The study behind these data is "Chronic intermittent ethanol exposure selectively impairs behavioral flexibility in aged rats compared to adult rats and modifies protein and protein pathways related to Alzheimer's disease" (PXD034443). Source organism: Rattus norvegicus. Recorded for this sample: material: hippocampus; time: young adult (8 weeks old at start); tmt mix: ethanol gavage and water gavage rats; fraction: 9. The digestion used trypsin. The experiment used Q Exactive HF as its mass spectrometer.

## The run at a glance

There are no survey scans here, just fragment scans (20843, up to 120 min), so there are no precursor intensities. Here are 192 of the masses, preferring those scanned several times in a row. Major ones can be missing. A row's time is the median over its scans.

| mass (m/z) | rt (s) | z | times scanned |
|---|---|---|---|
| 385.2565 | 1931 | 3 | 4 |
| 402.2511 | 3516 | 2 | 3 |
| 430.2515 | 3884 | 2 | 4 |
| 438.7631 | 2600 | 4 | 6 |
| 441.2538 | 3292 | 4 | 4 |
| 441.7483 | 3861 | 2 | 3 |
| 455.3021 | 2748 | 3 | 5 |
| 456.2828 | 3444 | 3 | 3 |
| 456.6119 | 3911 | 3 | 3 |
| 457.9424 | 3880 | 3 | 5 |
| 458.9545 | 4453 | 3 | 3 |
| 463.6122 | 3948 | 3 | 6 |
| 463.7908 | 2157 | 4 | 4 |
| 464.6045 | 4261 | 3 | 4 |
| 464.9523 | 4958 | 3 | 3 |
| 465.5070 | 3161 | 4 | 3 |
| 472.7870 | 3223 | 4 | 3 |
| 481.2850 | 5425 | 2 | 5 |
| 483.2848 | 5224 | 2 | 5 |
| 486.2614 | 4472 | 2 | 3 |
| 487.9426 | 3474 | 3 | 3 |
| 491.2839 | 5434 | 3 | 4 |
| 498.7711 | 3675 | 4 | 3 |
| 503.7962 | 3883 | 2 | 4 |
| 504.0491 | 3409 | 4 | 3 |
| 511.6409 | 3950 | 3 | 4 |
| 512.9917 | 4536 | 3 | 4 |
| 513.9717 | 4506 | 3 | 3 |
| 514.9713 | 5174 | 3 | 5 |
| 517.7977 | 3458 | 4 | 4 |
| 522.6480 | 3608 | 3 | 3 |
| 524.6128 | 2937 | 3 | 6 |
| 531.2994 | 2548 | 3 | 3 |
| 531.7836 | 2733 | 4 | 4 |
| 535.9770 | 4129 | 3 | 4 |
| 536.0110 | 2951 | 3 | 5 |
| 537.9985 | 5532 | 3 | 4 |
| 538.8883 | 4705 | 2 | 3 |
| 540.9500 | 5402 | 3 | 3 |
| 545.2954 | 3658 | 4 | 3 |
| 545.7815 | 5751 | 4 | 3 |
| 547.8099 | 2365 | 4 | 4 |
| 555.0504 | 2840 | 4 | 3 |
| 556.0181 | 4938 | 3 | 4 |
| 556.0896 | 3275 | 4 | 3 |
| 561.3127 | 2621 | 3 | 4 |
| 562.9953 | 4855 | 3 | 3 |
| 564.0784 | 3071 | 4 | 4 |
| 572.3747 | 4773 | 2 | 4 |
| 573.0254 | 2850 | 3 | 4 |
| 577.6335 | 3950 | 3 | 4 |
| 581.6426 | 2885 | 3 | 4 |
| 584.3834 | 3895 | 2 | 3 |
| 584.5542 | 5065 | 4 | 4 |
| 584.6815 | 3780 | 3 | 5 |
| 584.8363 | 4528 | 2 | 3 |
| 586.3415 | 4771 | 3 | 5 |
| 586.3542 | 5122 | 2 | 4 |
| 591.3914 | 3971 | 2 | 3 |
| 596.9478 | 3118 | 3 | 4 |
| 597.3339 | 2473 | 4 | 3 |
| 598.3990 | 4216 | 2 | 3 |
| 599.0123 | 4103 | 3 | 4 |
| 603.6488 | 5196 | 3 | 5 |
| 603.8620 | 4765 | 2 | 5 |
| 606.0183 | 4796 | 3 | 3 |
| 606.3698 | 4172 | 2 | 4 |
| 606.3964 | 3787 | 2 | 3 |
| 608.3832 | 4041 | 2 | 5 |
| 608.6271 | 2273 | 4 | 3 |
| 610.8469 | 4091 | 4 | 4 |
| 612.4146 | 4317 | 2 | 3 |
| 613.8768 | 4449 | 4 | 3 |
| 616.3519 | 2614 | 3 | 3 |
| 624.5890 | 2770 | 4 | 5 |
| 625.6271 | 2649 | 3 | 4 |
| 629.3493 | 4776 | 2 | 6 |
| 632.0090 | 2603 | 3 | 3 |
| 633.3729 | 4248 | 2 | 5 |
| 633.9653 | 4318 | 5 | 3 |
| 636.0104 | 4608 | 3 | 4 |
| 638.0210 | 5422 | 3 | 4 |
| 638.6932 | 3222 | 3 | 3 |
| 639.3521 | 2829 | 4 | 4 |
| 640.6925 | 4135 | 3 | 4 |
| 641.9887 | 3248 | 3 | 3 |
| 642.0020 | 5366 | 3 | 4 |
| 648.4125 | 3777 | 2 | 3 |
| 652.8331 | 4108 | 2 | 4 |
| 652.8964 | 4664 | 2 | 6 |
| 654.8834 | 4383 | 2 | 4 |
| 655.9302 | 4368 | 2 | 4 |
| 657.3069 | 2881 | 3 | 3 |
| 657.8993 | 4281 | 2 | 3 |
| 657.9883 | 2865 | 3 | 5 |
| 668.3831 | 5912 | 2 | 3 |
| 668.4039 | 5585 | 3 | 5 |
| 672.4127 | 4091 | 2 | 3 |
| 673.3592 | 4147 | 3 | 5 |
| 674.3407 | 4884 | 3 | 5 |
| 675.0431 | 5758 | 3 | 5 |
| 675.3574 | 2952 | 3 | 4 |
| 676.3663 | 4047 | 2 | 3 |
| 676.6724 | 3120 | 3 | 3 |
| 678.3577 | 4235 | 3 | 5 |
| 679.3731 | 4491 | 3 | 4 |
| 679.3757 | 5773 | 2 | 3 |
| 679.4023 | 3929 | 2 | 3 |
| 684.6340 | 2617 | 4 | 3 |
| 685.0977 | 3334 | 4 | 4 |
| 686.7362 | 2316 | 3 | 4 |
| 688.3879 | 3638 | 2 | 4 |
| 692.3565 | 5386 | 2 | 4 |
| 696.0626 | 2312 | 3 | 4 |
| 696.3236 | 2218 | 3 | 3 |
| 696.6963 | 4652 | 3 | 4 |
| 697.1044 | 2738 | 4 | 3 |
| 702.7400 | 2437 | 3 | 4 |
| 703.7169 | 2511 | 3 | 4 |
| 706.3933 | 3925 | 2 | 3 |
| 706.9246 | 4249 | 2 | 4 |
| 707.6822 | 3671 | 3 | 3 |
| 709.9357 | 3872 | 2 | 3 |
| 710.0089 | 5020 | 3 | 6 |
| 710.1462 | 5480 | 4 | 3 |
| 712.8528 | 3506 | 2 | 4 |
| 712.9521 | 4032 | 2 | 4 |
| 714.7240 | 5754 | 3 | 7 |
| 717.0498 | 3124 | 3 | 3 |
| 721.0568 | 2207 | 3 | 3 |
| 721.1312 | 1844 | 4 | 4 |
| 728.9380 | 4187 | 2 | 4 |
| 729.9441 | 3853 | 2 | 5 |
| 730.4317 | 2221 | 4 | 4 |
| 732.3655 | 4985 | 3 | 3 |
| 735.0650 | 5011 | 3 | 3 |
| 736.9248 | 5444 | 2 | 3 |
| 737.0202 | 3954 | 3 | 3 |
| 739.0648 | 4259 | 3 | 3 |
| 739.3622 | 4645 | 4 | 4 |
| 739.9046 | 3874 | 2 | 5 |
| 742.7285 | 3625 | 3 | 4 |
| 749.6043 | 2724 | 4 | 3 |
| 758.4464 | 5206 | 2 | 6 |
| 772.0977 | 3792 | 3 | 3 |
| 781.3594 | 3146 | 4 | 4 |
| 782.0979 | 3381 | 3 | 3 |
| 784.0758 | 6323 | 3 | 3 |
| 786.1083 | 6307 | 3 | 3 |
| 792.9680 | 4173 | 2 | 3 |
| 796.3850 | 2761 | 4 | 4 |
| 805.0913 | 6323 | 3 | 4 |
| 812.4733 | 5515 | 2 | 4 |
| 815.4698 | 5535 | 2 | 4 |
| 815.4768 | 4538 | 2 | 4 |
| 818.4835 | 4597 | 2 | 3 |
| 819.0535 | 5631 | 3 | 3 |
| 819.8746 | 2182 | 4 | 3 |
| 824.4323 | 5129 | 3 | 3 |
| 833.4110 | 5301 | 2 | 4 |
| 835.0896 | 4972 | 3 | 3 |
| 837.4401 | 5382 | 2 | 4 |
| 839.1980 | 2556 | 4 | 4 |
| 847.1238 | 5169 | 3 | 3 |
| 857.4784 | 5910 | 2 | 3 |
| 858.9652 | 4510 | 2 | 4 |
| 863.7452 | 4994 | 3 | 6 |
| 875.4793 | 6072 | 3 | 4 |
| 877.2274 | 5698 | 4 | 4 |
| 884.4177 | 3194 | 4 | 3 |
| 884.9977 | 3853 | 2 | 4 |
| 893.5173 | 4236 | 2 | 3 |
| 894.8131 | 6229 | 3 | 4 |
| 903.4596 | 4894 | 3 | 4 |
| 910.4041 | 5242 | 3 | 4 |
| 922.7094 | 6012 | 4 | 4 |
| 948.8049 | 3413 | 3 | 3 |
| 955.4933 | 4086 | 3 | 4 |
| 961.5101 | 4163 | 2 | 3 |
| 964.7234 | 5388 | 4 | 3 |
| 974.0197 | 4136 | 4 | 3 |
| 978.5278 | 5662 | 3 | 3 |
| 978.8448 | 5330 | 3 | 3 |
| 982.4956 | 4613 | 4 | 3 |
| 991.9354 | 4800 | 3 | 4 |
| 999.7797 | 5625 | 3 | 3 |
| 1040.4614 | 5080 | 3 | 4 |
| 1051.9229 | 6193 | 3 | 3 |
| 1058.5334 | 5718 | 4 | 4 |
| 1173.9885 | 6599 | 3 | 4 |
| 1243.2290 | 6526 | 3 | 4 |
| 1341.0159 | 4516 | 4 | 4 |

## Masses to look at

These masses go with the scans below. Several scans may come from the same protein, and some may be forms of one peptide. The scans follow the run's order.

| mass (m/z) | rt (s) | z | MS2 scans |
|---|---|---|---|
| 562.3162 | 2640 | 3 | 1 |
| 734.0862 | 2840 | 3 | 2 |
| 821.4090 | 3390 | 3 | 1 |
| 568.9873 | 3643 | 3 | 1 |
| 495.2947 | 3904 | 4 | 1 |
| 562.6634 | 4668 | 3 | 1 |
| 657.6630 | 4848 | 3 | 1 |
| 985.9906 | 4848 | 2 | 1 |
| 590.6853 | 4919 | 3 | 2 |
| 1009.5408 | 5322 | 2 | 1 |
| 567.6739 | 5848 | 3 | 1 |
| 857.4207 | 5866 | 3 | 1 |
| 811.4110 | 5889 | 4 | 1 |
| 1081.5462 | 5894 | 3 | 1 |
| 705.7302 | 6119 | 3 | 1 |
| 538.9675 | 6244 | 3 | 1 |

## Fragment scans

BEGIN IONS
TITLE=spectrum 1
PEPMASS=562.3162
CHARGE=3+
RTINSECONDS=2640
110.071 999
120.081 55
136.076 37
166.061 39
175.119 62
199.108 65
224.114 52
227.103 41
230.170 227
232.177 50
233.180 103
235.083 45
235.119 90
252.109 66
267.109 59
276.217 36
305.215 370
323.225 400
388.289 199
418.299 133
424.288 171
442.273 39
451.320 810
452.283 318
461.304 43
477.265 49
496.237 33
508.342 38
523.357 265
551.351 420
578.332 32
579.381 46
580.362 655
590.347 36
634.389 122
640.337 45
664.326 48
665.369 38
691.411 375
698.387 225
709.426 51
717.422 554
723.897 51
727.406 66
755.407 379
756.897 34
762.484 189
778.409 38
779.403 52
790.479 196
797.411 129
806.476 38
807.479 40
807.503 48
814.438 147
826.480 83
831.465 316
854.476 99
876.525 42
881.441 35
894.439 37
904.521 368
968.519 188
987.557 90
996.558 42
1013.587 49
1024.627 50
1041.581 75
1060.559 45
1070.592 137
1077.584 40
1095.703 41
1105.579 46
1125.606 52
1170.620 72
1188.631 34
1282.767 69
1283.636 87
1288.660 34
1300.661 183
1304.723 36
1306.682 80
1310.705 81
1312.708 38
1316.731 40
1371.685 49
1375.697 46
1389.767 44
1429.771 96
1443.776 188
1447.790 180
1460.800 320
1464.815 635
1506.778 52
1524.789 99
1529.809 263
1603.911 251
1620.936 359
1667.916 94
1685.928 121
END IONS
Rank 1: [+304.2071]-FVM[+15.9949]GVNHEK[+304.2071]
Est. probability: 99%
From: Glyceraldehyde-3-phosphate dehydrogenase (Gapdh, P04797)
Labelled peaks: H immonium = 110.071, F immonium = 120.081, int NH-28 = 224.114, int NH = 252.109, int HE = 267.109, whole tag = 305.215, a1 = 424.288, y1 = 451.320, b1 = 452.283, a2 = 523.357, b2 = 551.351, y2 = 580.362, b3-64 = 634.389, b4-64 = 691.411, b3 = 698.387, y3 = 717.422, b4 = 755.407, b5-64 = 790.479, y4-17 = 814.438, a5 = 826.480, y4 = 831.465, b5 = 854.476, b6-64 = 904.521, b6 = 968.519, y6 = 987.557, b7-64 = 1041.581, y7-64 = 1070.592, a7 = 1077.584, b7 = 1105.579, b8-64 = 1170.620

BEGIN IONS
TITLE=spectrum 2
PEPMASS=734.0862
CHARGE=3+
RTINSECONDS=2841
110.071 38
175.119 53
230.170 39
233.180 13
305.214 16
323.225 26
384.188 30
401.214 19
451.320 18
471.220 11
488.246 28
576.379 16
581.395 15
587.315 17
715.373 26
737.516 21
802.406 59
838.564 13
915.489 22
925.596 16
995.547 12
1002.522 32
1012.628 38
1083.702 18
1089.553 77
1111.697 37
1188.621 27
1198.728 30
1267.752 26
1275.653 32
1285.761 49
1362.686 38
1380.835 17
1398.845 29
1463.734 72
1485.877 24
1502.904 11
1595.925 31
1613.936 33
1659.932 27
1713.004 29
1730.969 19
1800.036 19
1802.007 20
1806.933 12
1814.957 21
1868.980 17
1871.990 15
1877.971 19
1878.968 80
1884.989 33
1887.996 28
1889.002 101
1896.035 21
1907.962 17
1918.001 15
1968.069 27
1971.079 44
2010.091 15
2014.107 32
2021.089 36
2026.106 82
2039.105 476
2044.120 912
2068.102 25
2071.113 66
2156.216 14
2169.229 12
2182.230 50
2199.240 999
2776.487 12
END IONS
Rank 1: [+304.2071]-K[+304.2071]TSSVSSISQVSPER
Est. probability: 99%
From: Phosphatidylinositol 4-kinase alpha (Pi4ka, O08662)
Labelled peaks: y1 = 175.119, whole tag = 305.214, y3-17 = 384.188, y3 = 401.214, y4-17 = 471.220, y4 = 488.246, y5 = 587.315, y6 = 715.373, b1 = 737.516, y7 = 802.406, b2 = 838.564, y8 = 915.489, b3 = 925.596, y9 = 1002.522, b4 = 1012.628, a5 = 1083.702, y10 = 1089.553, b5 = 1111.697, y11 = 1188.621, b6 = 1198.728, b7-18 = 1267.752, y12 = 1275.653, b7 = 1285.761, y13 = 1362.686, b8-18 = 1380.835, b8 = 1398.845, y14 = 1463.734, b9 = 1485.877, b10-18 = 1595.925, b10 = 1613.936, b11 = 1713.004, b12 = 1800.036

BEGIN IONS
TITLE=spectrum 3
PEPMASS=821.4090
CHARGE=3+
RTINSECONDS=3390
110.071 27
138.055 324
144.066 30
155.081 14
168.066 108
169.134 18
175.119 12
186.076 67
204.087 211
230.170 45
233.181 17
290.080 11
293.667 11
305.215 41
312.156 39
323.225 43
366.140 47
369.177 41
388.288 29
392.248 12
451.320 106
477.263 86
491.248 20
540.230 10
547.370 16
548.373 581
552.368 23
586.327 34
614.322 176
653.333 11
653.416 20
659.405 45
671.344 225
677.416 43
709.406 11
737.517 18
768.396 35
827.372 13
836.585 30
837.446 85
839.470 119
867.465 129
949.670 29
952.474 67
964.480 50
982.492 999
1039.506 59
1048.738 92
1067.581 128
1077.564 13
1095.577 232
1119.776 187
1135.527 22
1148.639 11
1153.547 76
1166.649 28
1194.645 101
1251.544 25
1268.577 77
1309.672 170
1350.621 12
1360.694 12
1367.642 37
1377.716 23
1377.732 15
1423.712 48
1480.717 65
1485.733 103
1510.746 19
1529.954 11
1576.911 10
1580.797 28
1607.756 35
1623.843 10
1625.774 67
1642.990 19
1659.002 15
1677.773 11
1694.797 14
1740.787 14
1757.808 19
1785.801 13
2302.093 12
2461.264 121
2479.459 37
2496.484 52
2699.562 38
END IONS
Rank 1: [+304.2071]-GDHGPVDIVDNSDC[+57.0215]EPK[+304.2071]
Est. probability: 99%
From: Inositol hexakisphosphate kinase 2 (Ip6k2, Q9R0U1)
Labelled peaks: H immonium = 110.071, int GP = 155.081, int C[+57.0215]E = 290.080, whole tag = 305.215, int PVD = 312.156, int GPVD = 369.177, y1 = 451.320, b2 = 477.263, y2 = 548.373, a3 = 586.327, b3 = 614.322, b4-18 = 653.333, y3-18 = 659.405, b4 = 671.344, y3 = 677.416, b5 = 768.396, y4 = 837.446, a6 = 839.470, b6 = 867.465, y5 = 952.474, b7-18 = 964.480, b7 = 982.492, y6 = 1039.506, a8 = 1067.581, b8-18 = 1077.564, b8 = 1095.577, y7 = 1153.547, a9 = 1166.649, b9 = 1194.645, y8-17 = 1251.544, y8 = 1268.577, b10 = 1309.672, y9-17 = 1350.621, y9 = 1367.642, b11 = 1423.712, y10 = 1480.717, b12 = 1510.746, b13-18 = 1607.756, b13 = 1625.774, a14 = 1757.808, b14 = 1785.801

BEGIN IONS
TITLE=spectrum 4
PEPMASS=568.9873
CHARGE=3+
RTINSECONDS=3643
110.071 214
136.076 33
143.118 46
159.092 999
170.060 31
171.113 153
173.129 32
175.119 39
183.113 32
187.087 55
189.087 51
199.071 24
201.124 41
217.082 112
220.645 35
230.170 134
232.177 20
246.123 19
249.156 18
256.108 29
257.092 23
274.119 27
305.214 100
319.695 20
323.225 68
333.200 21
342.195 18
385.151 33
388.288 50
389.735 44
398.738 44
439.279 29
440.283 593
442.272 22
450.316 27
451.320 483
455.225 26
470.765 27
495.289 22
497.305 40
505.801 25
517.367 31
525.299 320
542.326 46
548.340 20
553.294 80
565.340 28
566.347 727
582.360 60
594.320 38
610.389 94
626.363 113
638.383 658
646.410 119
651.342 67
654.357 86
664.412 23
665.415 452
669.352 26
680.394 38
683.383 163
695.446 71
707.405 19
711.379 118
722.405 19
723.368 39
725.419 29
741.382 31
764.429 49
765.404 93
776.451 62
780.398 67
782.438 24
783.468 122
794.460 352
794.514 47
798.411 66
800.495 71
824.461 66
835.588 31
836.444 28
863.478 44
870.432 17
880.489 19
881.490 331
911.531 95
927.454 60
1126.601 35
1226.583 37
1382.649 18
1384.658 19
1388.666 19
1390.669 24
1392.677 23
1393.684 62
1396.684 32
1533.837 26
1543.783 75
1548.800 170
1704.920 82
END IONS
Rank 1: [+304.2071]-IGYWSEVDK[+304.2071]
Est. probability: 99%
From: Glutamate receptor 2 (Gria2, P19491)
Labelled peaks: Y immonium = 136.076, W immonium = 159.092, int SE-28 = 189.087, int SE-18 = 199.071, int SE = 217.082, int WS-28 = 246.123, int WS-18 = 256.108, int WS = 274.119, whole tag = 305.214, y1 = 451.320, y2-18 = 548.340, y2 = 566.347, a3 = 610.389, b3 = 638.383, y3 = 665.415, y4-18 = 776.451, y4 = 794.460, b4 = 824.461, y5-18 = 863.478, y5 = 881.490

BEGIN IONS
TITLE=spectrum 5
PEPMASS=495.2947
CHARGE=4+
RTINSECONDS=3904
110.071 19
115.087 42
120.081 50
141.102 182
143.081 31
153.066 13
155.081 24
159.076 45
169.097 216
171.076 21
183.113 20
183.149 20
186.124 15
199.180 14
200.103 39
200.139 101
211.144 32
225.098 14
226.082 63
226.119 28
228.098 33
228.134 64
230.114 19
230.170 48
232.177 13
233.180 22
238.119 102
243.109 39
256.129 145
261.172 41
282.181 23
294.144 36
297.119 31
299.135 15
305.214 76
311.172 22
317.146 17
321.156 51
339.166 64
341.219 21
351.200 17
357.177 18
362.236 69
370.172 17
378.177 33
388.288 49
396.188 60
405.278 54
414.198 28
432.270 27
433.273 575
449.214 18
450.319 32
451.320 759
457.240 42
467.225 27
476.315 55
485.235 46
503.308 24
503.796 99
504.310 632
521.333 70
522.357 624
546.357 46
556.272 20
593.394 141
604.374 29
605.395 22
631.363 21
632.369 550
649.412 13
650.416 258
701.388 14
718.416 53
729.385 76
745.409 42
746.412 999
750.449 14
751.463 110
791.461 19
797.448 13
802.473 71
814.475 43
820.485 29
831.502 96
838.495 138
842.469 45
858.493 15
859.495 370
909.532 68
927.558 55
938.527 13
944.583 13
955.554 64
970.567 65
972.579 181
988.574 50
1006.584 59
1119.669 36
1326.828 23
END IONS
Rank 1: [+304.2071]-GAAQNIIPASTGAAK[+304.2071]
Est. probability: 99%
From: Glyceraldehyde-3-phosphate dehydrogenase (Gapdh, P04797)
Labelled peaks: int AA-28 = 115.087, int PA-28 = 141.102, int AA = 143.081, int AS = 159.076, int PA = 169.097, int IP-28 = 183.149, int AQ = 200.103, int NI-28 = 200.139, int IP = 211.144, int NI = 228.134, int TGA = 230.114, int PAS-18 = 238.119, int QN = 243.109, int PAS = 256.129, int IPA = 282.181, whole tag = 305.214, int ASTG = 317.146, int NII = 341.219, int PAST = 357.177, b1 = 362.236, a2 = 405.278, int PASTG = 414.198, b2 = 433.273, y1 = 451.320, a3 = 476.315, int PASTGA = 485.235, y8^2+ = 503.796, b3 = 504.310, y2 = 522.357, y3 = 593.394, a4 = 604.374, b4 = 632.369, y4 = 650.416, a5 = 718.416, b5-17 = 729.385, b5 = 746.412, y5 = 751.463, y6-18 = 820.485, a6 = 831.502, y6 = 838.495, b6-17 = 842.469, b6 = 859.495, y7 = 909.532, a7 = 944.583, b7-17 = 955.554, b7 = 972.579, y8-18 = 988.574, y8 = 1006.584, y9 = 1119.669

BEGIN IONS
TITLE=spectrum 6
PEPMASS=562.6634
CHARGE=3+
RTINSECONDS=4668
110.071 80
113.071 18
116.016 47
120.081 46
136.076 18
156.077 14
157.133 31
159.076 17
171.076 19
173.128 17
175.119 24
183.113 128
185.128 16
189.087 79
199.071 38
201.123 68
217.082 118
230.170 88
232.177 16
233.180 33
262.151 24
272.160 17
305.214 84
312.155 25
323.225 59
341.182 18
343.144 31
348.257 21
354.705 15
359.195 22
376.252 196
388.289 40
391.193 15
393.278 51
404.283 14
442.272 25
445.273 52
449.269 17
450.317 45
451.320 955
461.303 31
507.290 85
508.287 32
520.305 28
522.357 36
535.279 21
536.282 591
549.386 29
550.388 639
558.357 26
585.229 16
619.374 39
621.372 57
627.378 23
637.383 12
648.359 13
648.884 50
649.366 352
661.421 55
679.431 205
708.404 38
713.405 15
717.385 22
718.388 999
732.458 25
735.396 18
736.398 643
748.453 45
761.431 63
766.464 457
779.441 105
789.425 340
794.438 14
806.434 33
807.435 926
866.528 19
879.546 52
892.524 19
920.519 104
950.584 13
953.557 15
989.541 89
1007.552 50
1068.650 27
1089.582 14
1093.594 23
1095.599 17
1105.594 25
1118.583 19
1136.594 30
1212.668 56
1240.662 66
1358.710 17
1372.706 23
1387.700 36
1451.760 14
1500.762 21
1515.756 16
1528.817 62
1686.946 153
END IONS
Rank 1: [+304.2071]-AC[+57.0215]LSALSEVK[+304.2071]
Est. probability: 99%
From: Phosphatidylinositol 4-kinase alpha (Pi4ka, O08662)
Labelled peaks: int AL-28 = 157.133, int SA = 159.076, int LS-28 = 173.128, int LS-18 = 183.113, int AL = 185.128, int SE-28 = 189.087, int SE-18 = 199.071, int LS = 201.123, int SE = 217.082, int LSA = 272.160, whole tag = 305.214, a1 = 348.257, int SALS = 359.195, b1 = 376.252, y1 = 451.320, a2 = 508.287, b2 = 536.282, y2 = 550.388, a3 = 621.372, b3 = 649.366, y3-18 = 661.421, y3 = 679.431, a4 = 708.404, b4-18 = 718.388, b4 = 736.398, y4-18 = 748.453, y4 = 766.464, a5 = 779.441, b5-18 = 789.425, b5 = 807.435, y5 = 879.546, a6 = 892.524, b6 = 920.519, y6 = 950.584, b7-18 = 989.541, b7 = 1007.552, b8-18 = 1118.583, b8 = 1136.594

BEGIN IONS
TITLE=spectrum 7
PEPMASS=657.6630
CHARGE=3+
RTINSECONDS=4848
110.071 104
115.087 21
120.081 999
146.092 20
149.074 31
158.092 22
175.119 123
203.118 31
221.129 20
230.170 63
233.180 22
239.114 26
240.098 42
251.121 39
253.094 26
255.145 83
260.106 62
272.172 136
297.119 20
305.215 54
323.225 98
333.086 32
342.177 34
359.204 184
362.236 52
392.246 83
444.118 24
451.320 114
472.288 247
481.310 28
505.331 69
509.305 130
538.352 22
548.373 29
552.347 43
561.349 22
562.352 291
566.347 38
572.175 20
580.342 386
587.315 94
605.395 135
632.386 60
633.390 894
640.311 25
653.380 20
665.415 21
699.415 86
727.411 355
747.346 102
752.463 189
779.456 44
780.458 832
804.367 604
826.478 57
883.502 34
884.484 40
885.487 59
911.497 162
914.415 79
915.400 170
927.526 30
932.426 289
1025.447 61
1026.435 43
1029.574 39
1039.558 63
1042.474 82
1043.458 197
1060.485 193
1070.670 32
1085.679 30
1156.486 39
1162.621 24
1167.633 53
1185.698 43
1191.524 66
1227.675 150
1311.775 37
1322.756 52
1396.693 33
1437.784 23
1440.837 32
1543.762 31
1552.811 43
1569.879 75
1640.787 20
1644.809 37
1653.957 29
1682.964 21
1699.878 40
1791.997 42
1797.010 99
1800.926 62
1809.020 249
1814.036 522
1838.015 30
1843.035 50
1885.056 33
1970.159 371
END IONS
Rank 1: [+304.2071]-SLGAFMQQGC[+57.0215]DISPR
Est. probability: 99%
From: Glutamate receptor 2 (Gria2, P19491) (or a close relative)
Labelled peaks: F immonium = 120.081, y1-17 = 158.092, y1 = 175.119, y2-17 = 255.145, int MQ = 260.106, y2 = 272.172, whole tag = 305.215, int GC[+57.0215]D = 333.086, y3-17 = 342.177, y3 = 359.204, b1 = 392.246, y4 = 472.288, b2 = 505.331, b3 = 562.352, y5 = 587.315, a4 = 605.395, b4 = 633.390, y6 = 747.346, a5 = 752.463, b5 = 780.458, y7 = 804.367, a6 = 883.502, b6 = 911.497, y8-18 = 914.415, y8-17 = 915.400, y8 = 932.426, b7 = 1039.558, y9-18 = 1042.474, y9-17 = 1043.458, y9 = 1060.485, y10 = 1191.524

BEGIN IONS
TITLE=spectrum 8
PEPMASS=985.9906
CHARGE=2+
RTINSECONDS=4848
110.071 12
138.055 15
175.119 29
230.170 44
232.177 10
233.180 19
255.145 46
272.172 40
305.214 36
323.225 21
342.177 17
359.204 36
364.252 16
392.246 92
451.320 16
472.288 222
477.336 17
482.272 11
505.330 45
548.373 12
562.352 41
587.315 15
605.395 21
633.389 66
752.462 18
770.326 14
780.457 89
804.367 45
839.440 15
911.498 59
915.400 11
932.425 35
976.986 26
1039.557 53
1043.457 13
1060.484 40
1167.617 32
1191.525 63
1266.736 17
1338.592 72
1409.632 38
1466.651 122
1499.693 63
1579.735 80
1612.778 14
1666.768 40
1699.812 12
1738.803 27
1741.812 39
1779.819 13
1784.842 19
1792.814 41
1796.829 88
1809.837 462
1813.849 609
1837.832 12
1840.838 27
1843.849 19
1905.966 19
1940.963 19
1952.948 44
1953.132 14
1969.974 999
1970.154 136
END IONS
The same neutral mass as scan 7, in a different charge state and at about the same time. The peaks in common include that scan's y2, y3, y4, y5, y7, y8, y9 and y10.
Rank 1: [+304.2071]-SLGAFMQQGC[+57.0215]DISPR
Est. probability: 99%
From: Glutamate receptor 2 (Gria2, P19491) (or a close relative)
Labelled peaks: y1 = 175.119, y2-17 = 255.145, y2 = 272.172, whole tag = 305.214, y3-17 = 342.177, y3 = 359.204, a1 = 364.252, b1 = 392.246, y4 = 472.288, a2 = 477.336, b2 = 505.330, b3 = 562.352, y5 = 587.315, a4 = 605.395, b4 = 633.389, a5 = 752.462, b5 = 780.457, y7 = 804.367, b6 = 911.498, y8-17 = 915.400, y8 = 932.425, precursor-18^2+ = 976.986, b7 = 1039.557, y9-17 = 1043.457, y9 = 1060.484, b8 = 1167.617, y10 = 1191.525, y11 = 1338.592, y12 = 1409.632, y13 = 1466.651, b11 = 1499.693, y14 = 1579.735, b12 = 1612.778, b13 = 1699.812

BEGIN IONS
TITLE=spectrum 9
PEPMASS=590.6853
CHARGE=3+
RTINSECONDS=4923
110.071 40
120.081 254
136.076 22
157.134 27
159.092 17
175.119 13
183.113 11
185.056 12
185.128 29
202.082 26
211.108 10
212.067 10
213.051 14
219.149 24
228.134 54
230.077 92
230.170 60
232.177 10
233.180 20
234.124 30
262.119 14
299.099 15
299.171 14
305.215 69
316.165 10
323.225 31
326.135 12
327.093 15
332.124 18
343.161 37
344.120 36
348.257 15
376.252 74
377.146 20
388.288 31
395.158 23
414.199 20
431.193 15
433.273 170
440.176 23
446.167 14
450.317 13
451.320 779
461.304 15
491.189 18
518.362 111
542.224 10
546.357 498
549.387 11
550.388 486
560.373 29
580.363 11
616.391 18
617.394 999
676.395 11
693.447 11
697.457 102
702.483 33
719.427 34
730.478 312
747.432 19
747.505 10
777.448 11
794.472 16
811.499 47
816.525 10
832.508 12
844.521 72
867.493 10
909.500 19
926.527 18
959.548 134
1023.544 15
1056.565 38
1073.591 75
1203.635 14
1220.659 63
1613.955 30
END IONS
Rank 1: [+304.2071]-AGIALNDNFVK[+304.2071]
Est. probability: 99%
From: Glyceraldehyde-3-phosphate dehydrogenase (Gapdh, P04797) (or a close relative)
Labelled peaks: F immonium = 120.081, int IA-28 = 157.134, int IA = 185.128, int ND-28 = 202.082, int LN = 228.134, int ND = 230.077, int NF-28 = 234.124, int NF = 262.119, int ALN = 299.171, whole tag = 305.215, int LND = 343.161, int NDN = 344.120, a1 = 348.257, b1 = 376.252, int DNF = 377.146, int ALND = 414.199, b2 = 433.273, y1 = 451.320, int NDNF = 491.189, a3 = 518.362, b3 = 546.357, y2 = 550.388, b4 = 617.394, y3 = 697.457, a5 = 702.483, b5 = 730.478, y4-17 = 794.472, y4 = 811.499, a6 = 816.525, b6 = 844.521, y5-17 = 909.500, y5 = 926.527, b7 = 959.548, y6-17 = 1023.544, b8-17 = 1056.565, b8 = 1073.591, b9-17 = 1203.635, b9 = 1220.659

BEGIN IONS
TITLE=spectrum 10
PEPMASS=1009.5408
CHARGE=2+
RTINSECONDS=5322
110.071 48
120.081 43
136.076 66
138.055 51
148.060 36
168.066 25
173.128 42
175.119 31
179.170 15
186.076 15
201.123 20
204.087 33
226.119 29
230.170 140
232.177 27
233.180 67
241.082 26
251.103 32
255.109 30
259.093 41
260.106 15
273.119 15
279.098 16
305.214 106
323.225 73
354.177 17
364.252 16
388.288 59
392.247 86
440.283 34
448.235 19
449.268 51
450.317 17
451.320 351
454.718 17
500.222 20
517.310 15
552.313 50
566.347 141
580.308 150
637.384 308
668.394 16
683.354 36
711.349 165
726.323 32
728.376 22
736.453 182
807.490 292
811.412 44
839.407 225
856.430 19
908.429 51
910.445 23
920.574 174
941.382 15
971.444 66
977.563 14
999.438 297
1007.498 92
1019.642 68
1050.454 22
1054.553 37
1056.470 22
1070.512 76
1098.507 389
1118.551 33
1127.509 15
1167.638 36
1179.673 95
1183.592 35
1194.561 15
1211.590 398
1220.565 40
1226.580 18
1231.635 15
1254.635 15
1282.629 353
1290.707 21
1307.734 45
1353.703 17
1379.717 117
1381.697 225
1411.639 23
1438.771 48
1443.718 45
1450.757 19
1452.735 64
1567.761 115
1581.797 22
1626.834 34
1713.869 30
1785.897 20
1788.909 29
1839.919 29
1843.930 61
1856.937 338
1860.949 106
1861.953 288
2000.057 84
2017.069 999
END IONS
Rank 1: [+304.2071]-SGMMQC[+57.0215]VIAVADK[+304.2071]
Est. probability: 99%
From: Phosphatidylinositol 4-kinase alpha (Pi4ka, O08662)
Labelled peaks: int MQ = 260.106, whole tag = 305.214, a1 = 364.252, b1 = 392.247, b2 = 449.268, y1 = 451.320, a3 = 552.313, y2 = 566.347, b3 = 580.308, y3 = 637.384, a4 = 683.354, b4 = 711.349, y4 = 736.453, y5 = 807.490, a5 = 811.412, b5 = 839.407, y6 = 920.574, a6 = 971.444, b6 = 999.438, y7 = 1019.642, a7 = 1070.512, b7 = 1098.507, y8 = 1179.673, a8 = 1183.592, b8-17 = 1194.561, b8 = 1211.590, a9 = 1254.635, b9 = 1282.629, y9-17 = 1290.707, y9 = 1307.734, a10 = 1353.703, b10 = 1381.697, y10 = 1438.771, b11 = 1452.735, b12 = 1567.761, y12 = 1626.834

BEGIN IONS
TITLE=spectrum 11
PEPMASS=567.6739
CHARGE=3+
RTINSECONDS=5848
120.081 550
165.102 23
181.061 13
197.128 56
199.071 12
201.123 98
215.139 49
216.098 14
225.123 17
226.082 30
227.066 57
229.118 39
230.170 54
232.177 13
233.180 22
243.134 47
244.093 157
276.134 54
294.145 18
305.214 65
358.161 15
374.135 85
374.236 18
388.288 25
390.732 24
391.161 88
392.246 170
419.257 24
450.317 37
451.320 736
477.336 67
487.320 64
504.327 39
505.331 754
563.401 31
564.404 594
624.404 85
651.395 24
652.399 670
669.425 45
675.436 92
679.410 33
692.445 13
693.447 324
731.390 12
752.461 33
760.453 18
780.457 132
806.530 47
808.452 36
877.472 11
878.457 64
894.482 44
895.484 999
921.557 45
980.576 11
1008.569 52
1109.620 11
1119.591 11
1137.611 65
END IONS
Rank 1: [+304.2071]-SLFQDLELK[+304.2071]
Est. probability: 99%
From: Glutamate receptor 2 (Gria2, P19491)
Labelled peaks: F immonium = 120.081, int DL-28 = 201.123, int LE-28 = 215.139, int QD-28 = 216.098, int LE-18 = 225.123, int DL = 229.118, int LE = 243.134, int QD = 244.093, int FQ = 276.134, whole tag = 305.214, int DLE = 358.161, int FQD = 391.161, b1 = 392.246, y1 = 451.320, a2 = 477.336, b2-18 = 487.320, b2 = 505.331, y2 = 564.404, a3 = 624.404, b3 = 652.399, y3-18 = 675.436, y3 = 693.447, a4 = 752.461, b4 = 780.457, y4 = 806.530, b5-18 = 877.472, b5-17 = 878.457, b5 = 895.484, y5 = 921.557, a6 = 980.576, b6 = 1008.569, a7 = 1109.620, b7-18 = 1119.591, b7 = 1137.611

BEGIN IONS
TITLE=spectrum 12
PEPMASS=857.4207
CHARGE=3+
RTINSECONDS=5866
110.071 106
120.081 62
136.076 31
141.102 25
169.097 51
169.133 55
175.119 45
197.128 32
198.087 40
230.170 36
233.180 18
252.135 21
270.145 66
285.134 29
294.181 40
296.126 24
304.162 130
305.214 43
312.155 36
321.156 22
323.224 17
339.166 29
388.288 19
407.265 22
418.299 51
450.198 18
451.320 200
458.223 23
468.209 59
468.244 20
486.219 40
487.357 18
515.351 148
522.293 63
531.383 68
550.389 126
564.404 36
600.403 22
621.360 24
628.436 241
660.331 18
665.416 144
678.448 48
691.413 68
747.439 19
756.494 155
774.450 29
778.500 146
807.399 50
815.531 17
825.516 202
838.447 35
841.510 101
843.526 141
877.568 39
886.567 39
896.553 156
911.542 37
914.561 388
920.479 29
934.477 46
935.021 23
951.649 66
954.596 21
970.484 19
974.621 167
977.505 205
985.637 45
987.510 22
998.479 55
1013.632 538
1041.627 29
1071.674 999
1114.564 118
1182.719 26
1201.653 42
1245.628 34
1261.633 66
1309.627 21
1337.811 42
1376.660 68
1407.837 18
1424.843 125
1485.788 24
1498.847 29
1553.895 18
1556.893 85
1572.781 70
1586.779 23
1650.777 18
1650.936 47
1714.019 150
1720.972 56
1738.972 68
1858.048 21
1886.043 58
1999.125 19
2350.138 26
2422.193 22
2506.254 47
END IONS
Rank 1: [+304.2071]-LLC[+57.0215]M[+15.9949]C[+57.0215]PVDFHGIFQLDER
Est. probability: 99%
From: Phosphatidylinositol 4-kinase alpha (Pi4ka, O08662)
Labelled peaks: H immonium = 110.071, F immonium = 120.081, y1 = 175.119, y2 = 304.162, whole tag = 305.214, b1 = 418.299, b2 = 531.383, y5 = 660.331, b3 = 691.413, b4-64 = 774.450, y6 = 807.399, b4 = 838.447, y7 = 920.479, b5-64 = 934.477, a5 = 970.484, y8 = 977.505, b5 = 998.479, y9 = 1114.564, b8-64 = 1245.628, y10 = 1261.633, b8 = 1309.627, y11 = 1376.660, y13 = 1572.781, b11-64 = 1586.779, b11 = 1650.777

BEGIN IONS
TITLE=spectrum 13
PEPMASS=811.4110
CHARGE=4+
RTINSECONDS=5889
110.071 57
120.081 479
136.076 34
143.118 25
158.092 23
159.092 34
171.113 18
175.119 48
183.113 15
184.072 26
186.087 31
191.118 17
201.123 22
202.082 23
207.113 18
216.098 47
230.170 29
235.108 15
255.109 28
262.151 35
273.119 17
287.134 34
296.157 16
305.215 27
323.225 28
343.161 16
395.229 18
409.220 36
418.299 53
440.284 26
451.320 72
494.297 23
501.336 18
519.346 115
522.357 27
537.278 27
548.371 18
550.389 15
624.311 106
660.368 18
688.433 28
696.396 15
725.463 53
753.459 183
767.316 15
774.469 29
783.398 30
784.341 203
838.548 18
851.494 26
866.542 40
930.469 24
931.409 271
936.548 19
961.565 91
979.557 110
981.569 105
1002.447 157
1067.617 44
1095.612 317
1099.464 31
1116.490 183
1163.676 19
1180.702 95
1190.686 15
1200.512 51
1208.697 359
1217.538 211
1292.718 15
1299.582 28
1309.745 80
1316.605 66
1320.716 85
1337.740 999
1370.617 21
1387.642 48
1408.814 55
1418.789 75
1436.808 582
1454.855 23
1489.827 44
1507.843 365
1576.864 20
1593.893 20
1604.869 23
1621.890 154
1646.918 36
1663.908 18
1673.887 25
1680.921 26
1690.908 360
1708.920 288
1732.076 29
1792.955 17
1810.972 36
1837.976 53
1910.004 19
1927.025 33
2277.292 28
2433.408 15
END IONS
Rank 1: [+304.2071]-LTPHIDNLEVANSFAVTNAFC[+57.0215]SQFSR
Est. probability: 99%
From: Glutamate receptor 2 (Gria2, P19491)
Labelled peaks: H immonium = 110.071, F immonium = 120.081, int VA-28 = 143.118, y1-17 = 158.092, int VA = 171.113, y1 = 175.119, int VT-18 = 183.113, int NS-18 = 184.072, int AN = 186.087, int VT = 201.123, int NS = 202.082, int SF-28 = 207.113, int TN = 216.098, int SF = 235.108, int ANS-18 = 255.109, y2 = 262.151, int ANS = 273.119, int TNA = 287.134, whole tag = 305.215, int IDN = 343.161, y3 = 409.220, b1 = 418.299, b2-18 = 501.336, b2 = 519.346, y4 = 537.278, y5 = 624.311, b9-18^2+ = 660.368, a4 = 725.463, b4 = 753.459, y6-17 = 767.316, y6 = 784.341, a5 = 838.548, b5 = 866.542, y7 = 931.409, b6 = 981.569, y8 = 1002.447, a7 = 1067.617, b7 = 1095.612, y9-17 = 1099.464, y9 = 1116.490, a8 = 1180.702, b8-18 = 1190.686, y10-17 = 1200.512, b8 = 1208.697, y10 = 1217.538, y11-17 = 1299.582, a9 = 1309.745, y11 = 1316.605, b9-17 = 1320.716, b9 = 1337.740, y12-17 = 1370.617, y12 = 1387.642, a10 = 1408.814, b10-18 = 1418.789, b10 = 1436.808, b11-18 = 1489.827, b11 = 1507.843, a12 = 1593.893, b12-17 = 1604.869, b12 = 1621.890, a13 = 1680.921, b13-18 = 1690.908, b13 = 1708.920, b14-18 = 1837.976, b15-17 = 1910.004, b15 = 1927.025

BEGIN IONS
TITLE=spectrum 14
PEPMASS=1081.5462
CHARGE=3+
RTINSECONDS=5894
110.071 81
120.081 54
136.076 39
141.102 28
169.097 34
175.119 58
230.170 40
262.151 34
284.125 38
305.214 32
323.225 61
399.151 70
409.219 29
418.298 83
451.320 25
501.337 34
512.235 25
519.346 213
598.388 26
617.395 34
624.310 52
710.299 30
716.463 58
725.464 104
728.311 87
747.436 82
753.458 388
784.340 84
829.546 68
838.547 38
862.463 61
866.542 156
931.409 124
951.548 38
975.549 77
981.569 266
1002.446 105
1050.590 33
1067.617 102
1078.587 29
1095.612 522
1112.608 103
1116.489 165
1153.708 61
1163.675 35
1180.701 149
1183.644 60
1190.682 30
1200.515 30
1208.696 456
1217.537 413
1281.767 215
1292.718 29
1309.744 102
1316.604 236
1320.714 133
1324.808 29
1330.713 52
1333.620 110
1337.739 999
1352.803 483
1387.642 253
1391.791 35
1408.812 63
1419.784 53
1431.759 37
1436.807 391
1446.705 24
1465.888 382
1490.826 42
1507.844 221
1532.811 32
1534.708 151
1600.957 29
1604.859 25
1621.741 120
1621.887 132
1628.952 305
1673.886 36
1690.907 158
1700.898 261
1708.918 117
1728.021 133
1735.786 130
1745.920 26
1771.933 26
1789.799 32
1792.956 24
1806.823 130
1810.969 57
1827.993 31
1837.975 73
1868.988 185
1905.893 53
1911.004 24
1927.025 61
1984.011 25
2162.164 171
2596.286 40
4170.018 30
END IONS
Same neutral mass as scan 13, in a different charge state and at about the same time. The peaks in common include that scan's y5, y6, y7, y8, y9, y10, y11 and y12.
Rank 1: [+304.2071]-LTPHIDNLEVANSFAVTNAFC[+57.0215]SQFSR
Est. probability: 99%
From: Glutamate receptor 2 (Gria2, P19491)
Labelled peaks: H immonium = 110.071, F immonium = 120.081, y1 = 175.119, y2 = 262.151, whole tag = 305.214, y3 = 409.219, b1 = 418.298, b2-18 = 501.337, b2 = 519.346, b3-18 = 598.388, y5 = 624.310, a4 = 725.464, b4 = 753.458, y6 = 784.340, a5 = 838.547, b5 = 866.542, y7 = 931.409, b6 = 981.569, y8 = 1002.446, a7 = 1067.617, b7-17 = 1078.587, b7 = 1095.612, y9 = 1116.489, a8 = 1180.701, b8-18 = 1190.682, y10-17 = 1200.515, b8 = 1208.696, y10 = 1217.537, a9 = 1309.744, y11 = 1316.604, b9-17 = 1320.714, b9 = 1337.739, y12 = 1387.642, a10 = 1408.812, b10-17 = 1419.784, b10 = 1436.807, b11-17 = 1490.826, b11 = 1507.844, y13 = 1534.708, b12-17 = 1604.859, y14 = 1621.741, b12 = 1621.887, b13-18 = 1690.907, b13 = 1708.918, y15 = 1735.786, y16-17 = 1789.799, y16 = 1806.823, b14-18 = 1837.975, y17 = 1905.893, b15 = 1927.025

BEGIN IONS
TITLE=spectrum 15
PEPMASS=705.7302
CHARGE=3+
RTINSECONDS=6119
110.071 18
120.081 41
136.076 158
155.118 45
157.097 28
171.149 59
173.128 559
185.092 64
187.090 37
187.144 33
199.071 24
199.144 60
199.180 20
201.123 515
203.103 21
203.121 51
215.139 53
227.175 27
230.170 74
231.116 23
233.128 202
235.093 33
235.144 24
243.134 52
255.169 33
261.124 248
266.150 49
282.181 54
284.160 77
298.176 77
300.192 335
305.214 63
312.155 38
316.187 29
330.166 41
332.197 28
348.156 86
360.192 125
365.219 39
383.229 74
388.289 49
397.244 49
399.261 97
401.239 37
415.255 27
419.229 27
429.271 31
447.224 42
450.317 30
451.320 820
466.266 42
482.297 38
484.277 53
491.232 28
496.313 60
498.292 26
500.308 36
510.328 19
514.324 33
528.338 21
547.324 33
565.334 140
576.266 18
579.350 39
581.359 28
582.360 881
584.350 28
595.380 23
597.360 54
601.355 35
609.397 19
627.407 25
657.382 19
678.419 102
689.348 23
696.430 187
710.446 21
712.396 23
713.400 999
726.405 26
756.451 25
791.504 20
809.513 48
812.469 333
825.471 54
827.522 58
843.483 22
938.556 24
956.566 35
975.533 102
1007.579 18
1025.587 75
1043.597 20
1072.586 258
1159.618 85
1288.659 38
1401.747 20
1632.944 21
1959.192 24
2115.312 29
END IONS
Rank 1: TVVVTTILESPYVMMK[+304.2071]
Est. probability: 99%
From: Glutamate receptor 2 (Gria2, P19491)
Labelled peaks: Y immonium = 136.076, int SP-28 = 157.097, int VV-28 = 171.149, a2 = 173.128, int SP = 185.092, int TI-28 = 187.144, int VV = 199.144, int IL-28 = 199.180, b2 = 201.123, int TT = 203.103, int VM-28 = 203.121, int TI = 215.139, int IL = 227.175, int VM = 231.116, int PY-28 = 233.128, int LE = 243.134, int PY = 261.124, b3-18 = 282.181, int TTI-18 = 298.176, b3 = 300.192, whole tag = 305.214, int LES-18 = 312.155, int TTI = 316.187, int LES = 330.166, int SPY = 348.156, int PYV = 360.192, b4 = 399.261, int VVTT = 401.239, int VTTI = 415.255, int TTIL = 429.271, int SPYV = 447.224, y1 = 451.320, b5-18 = 482.297, int PYVM = 491.232, b5 = 500.308, y2-17 = 565.334, y2 = 582.360, b6 = 601.355, b7-18 = 696.430, y3 = 713.400, b8-18 = 809.513, y4 = 812.469, b8 = 827.522, b9-18 = 938.556, b9 = 956.566, y5 = 975.533, b10-18 = 1025.587, b10 = 1043.597, y6 = 1072.586, y7 = 1159.618, y8 = 1288.659, y9 = 1401.747

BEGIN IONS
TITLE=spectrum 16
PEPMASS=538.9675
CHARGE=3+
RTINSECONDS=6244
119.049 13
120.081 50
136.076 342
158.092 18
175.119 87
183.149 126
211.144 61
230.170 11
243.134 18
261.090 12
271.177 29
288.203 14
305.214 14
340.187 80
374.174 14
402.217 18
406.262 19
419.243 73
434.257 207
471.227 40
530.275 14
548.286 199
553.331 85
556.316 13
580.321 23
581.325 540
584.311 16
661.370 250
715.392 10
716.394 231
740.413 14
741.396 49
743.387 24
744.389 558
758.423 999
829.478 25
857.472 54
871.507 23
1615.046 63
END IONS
Rank 1: [+304.2071]-EFYIPLEMLR
Est. probability: 99%
From: Phosphatidylinositol 4-kinase alpha (Pi4ka, O08662)
Labelled peaks: F immonium = 120.081, Y immonium = 136.076, y1-17 = 158.092, y1 = 175.119, int IP-28 = 183.149, int IP = 211.144, int LE = 243.134, int EM = 261.090, y2-17 = 271.177, y2 = 288.203, whole tag = 305.214, int PLE = 340.187, int LEM = 374.174, y3-17 = 402.217, a1 = 406.262, y3 = 419.243, b1 = 434.257, int PLEM = 471.227, y4-18 = 530.275, y4 = 548.286, a2 = 553.331, b2 = 581.325, int PLEML = 584.311, y5 = 661.370, a3 = 716.394, y6-18 = 740.413, y6-17 = 741.396, b3 = 744.389, y6 = 758.423, a4 = 829.478, b4 = 857.472, y7 = 871.507

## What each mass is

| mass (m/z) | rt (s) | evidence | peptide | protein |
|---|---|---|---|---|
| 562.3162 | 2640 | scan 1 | [+304.2071]-FVM[+15.9949]GVNHEK[+304.2071] | Gapdh |
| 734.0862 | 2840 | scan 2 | [+304.2071]-K[+304.2071]TSSVSSISQVSPER | Pi4ka |
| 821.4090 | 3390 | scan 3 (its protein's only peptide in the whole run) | [+304.2071]-GDHGPVDIVDNSDC[+57.0215]EPK[+304.2071] | Ip6k2 (rests on one peptide) |
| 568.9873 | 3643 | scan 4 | [+304.2071]-IGYWSEVDK[+304.2071] | Gria2 |
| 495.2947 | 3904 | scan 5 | [+304.2071]-GAAQNIIPASTGAAK[+304.2071] | Gapdh |
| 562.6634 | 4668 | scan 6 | [+304.2071]-AC[+57.0215]LSALSEVK[+304.2071] | Pi4ka |
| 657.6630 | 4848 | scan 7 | [+304.2071]-SLGAFMQQGC[+57.0215]DISPR | Gria2 (or a close relative) |
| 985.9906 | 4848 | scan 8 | [+304.2071]-SLGAFMQQGC[+57.0215]DISPR | Gria2 (or a close relative) |
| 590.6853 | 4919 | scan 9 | [+304.2071]-AGIALNDNFVK[+304.2071] | Gapdh (or a close relative) |
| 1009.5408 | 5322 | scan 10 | [+304.2071]-SGMMQC[+57.0215]VIAVADK[+304.2071] | Pi4ka |
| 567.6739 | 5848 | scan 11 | [+304.2071]-SLFQDLELK[+304.2071] | Gria2 |
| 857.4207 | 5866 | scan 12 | [+304.2071]-LLC[+57.0215]M[+15.9949]C[+57.0215]PVDFHGIFQLDER | Pi4ka |
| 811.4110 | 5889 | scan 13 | [+304.2071]-LTPHIDNLEVANSFAVTNAFC[+57.0215]SQFSR | Gria2 |
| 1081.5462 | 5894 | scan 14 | [+304.2071]-LTPHIDNLEVANSFAVTNAFC[+57.0215]SQFSR | Gria2 |
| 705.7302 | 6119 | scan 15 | TVVVTTILESPYVMMK[+304.2071] | Gria2 |
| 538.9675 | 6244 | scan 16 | [+304.2071]-EFYIPLEMLR | Pi4ka |

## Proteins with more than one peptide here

- Scans 1, 5 and 9: 3 peptides of Glyceraldehyde-3-phosphate dehydrogenase (Gapdh, P04797). These scans cover residues 129-137, 199-213 and 297-307 of its 333 residues. 1 of the peptides could also come from a close relative.
- Scans 2, 6, 10, 12 and 16: 5 peptides of Phosphatidylinositol 4-kinase alpha (Pi4ka, O08662). These scans cover residues 50-67, 248-262, 315-324, 924-936 and 1754-1763 of its 2096 residues.
- Scans 4, 7, 8, 11, 13, 14 and 15: 5 peptides of Glutamate receptor 2 (Gria2, P19491). These scans cover residues 58-83, 194-202, 386-394, 415-430 and 601-615 of its 883 residues. 1 of the peptides could also come from a close relative.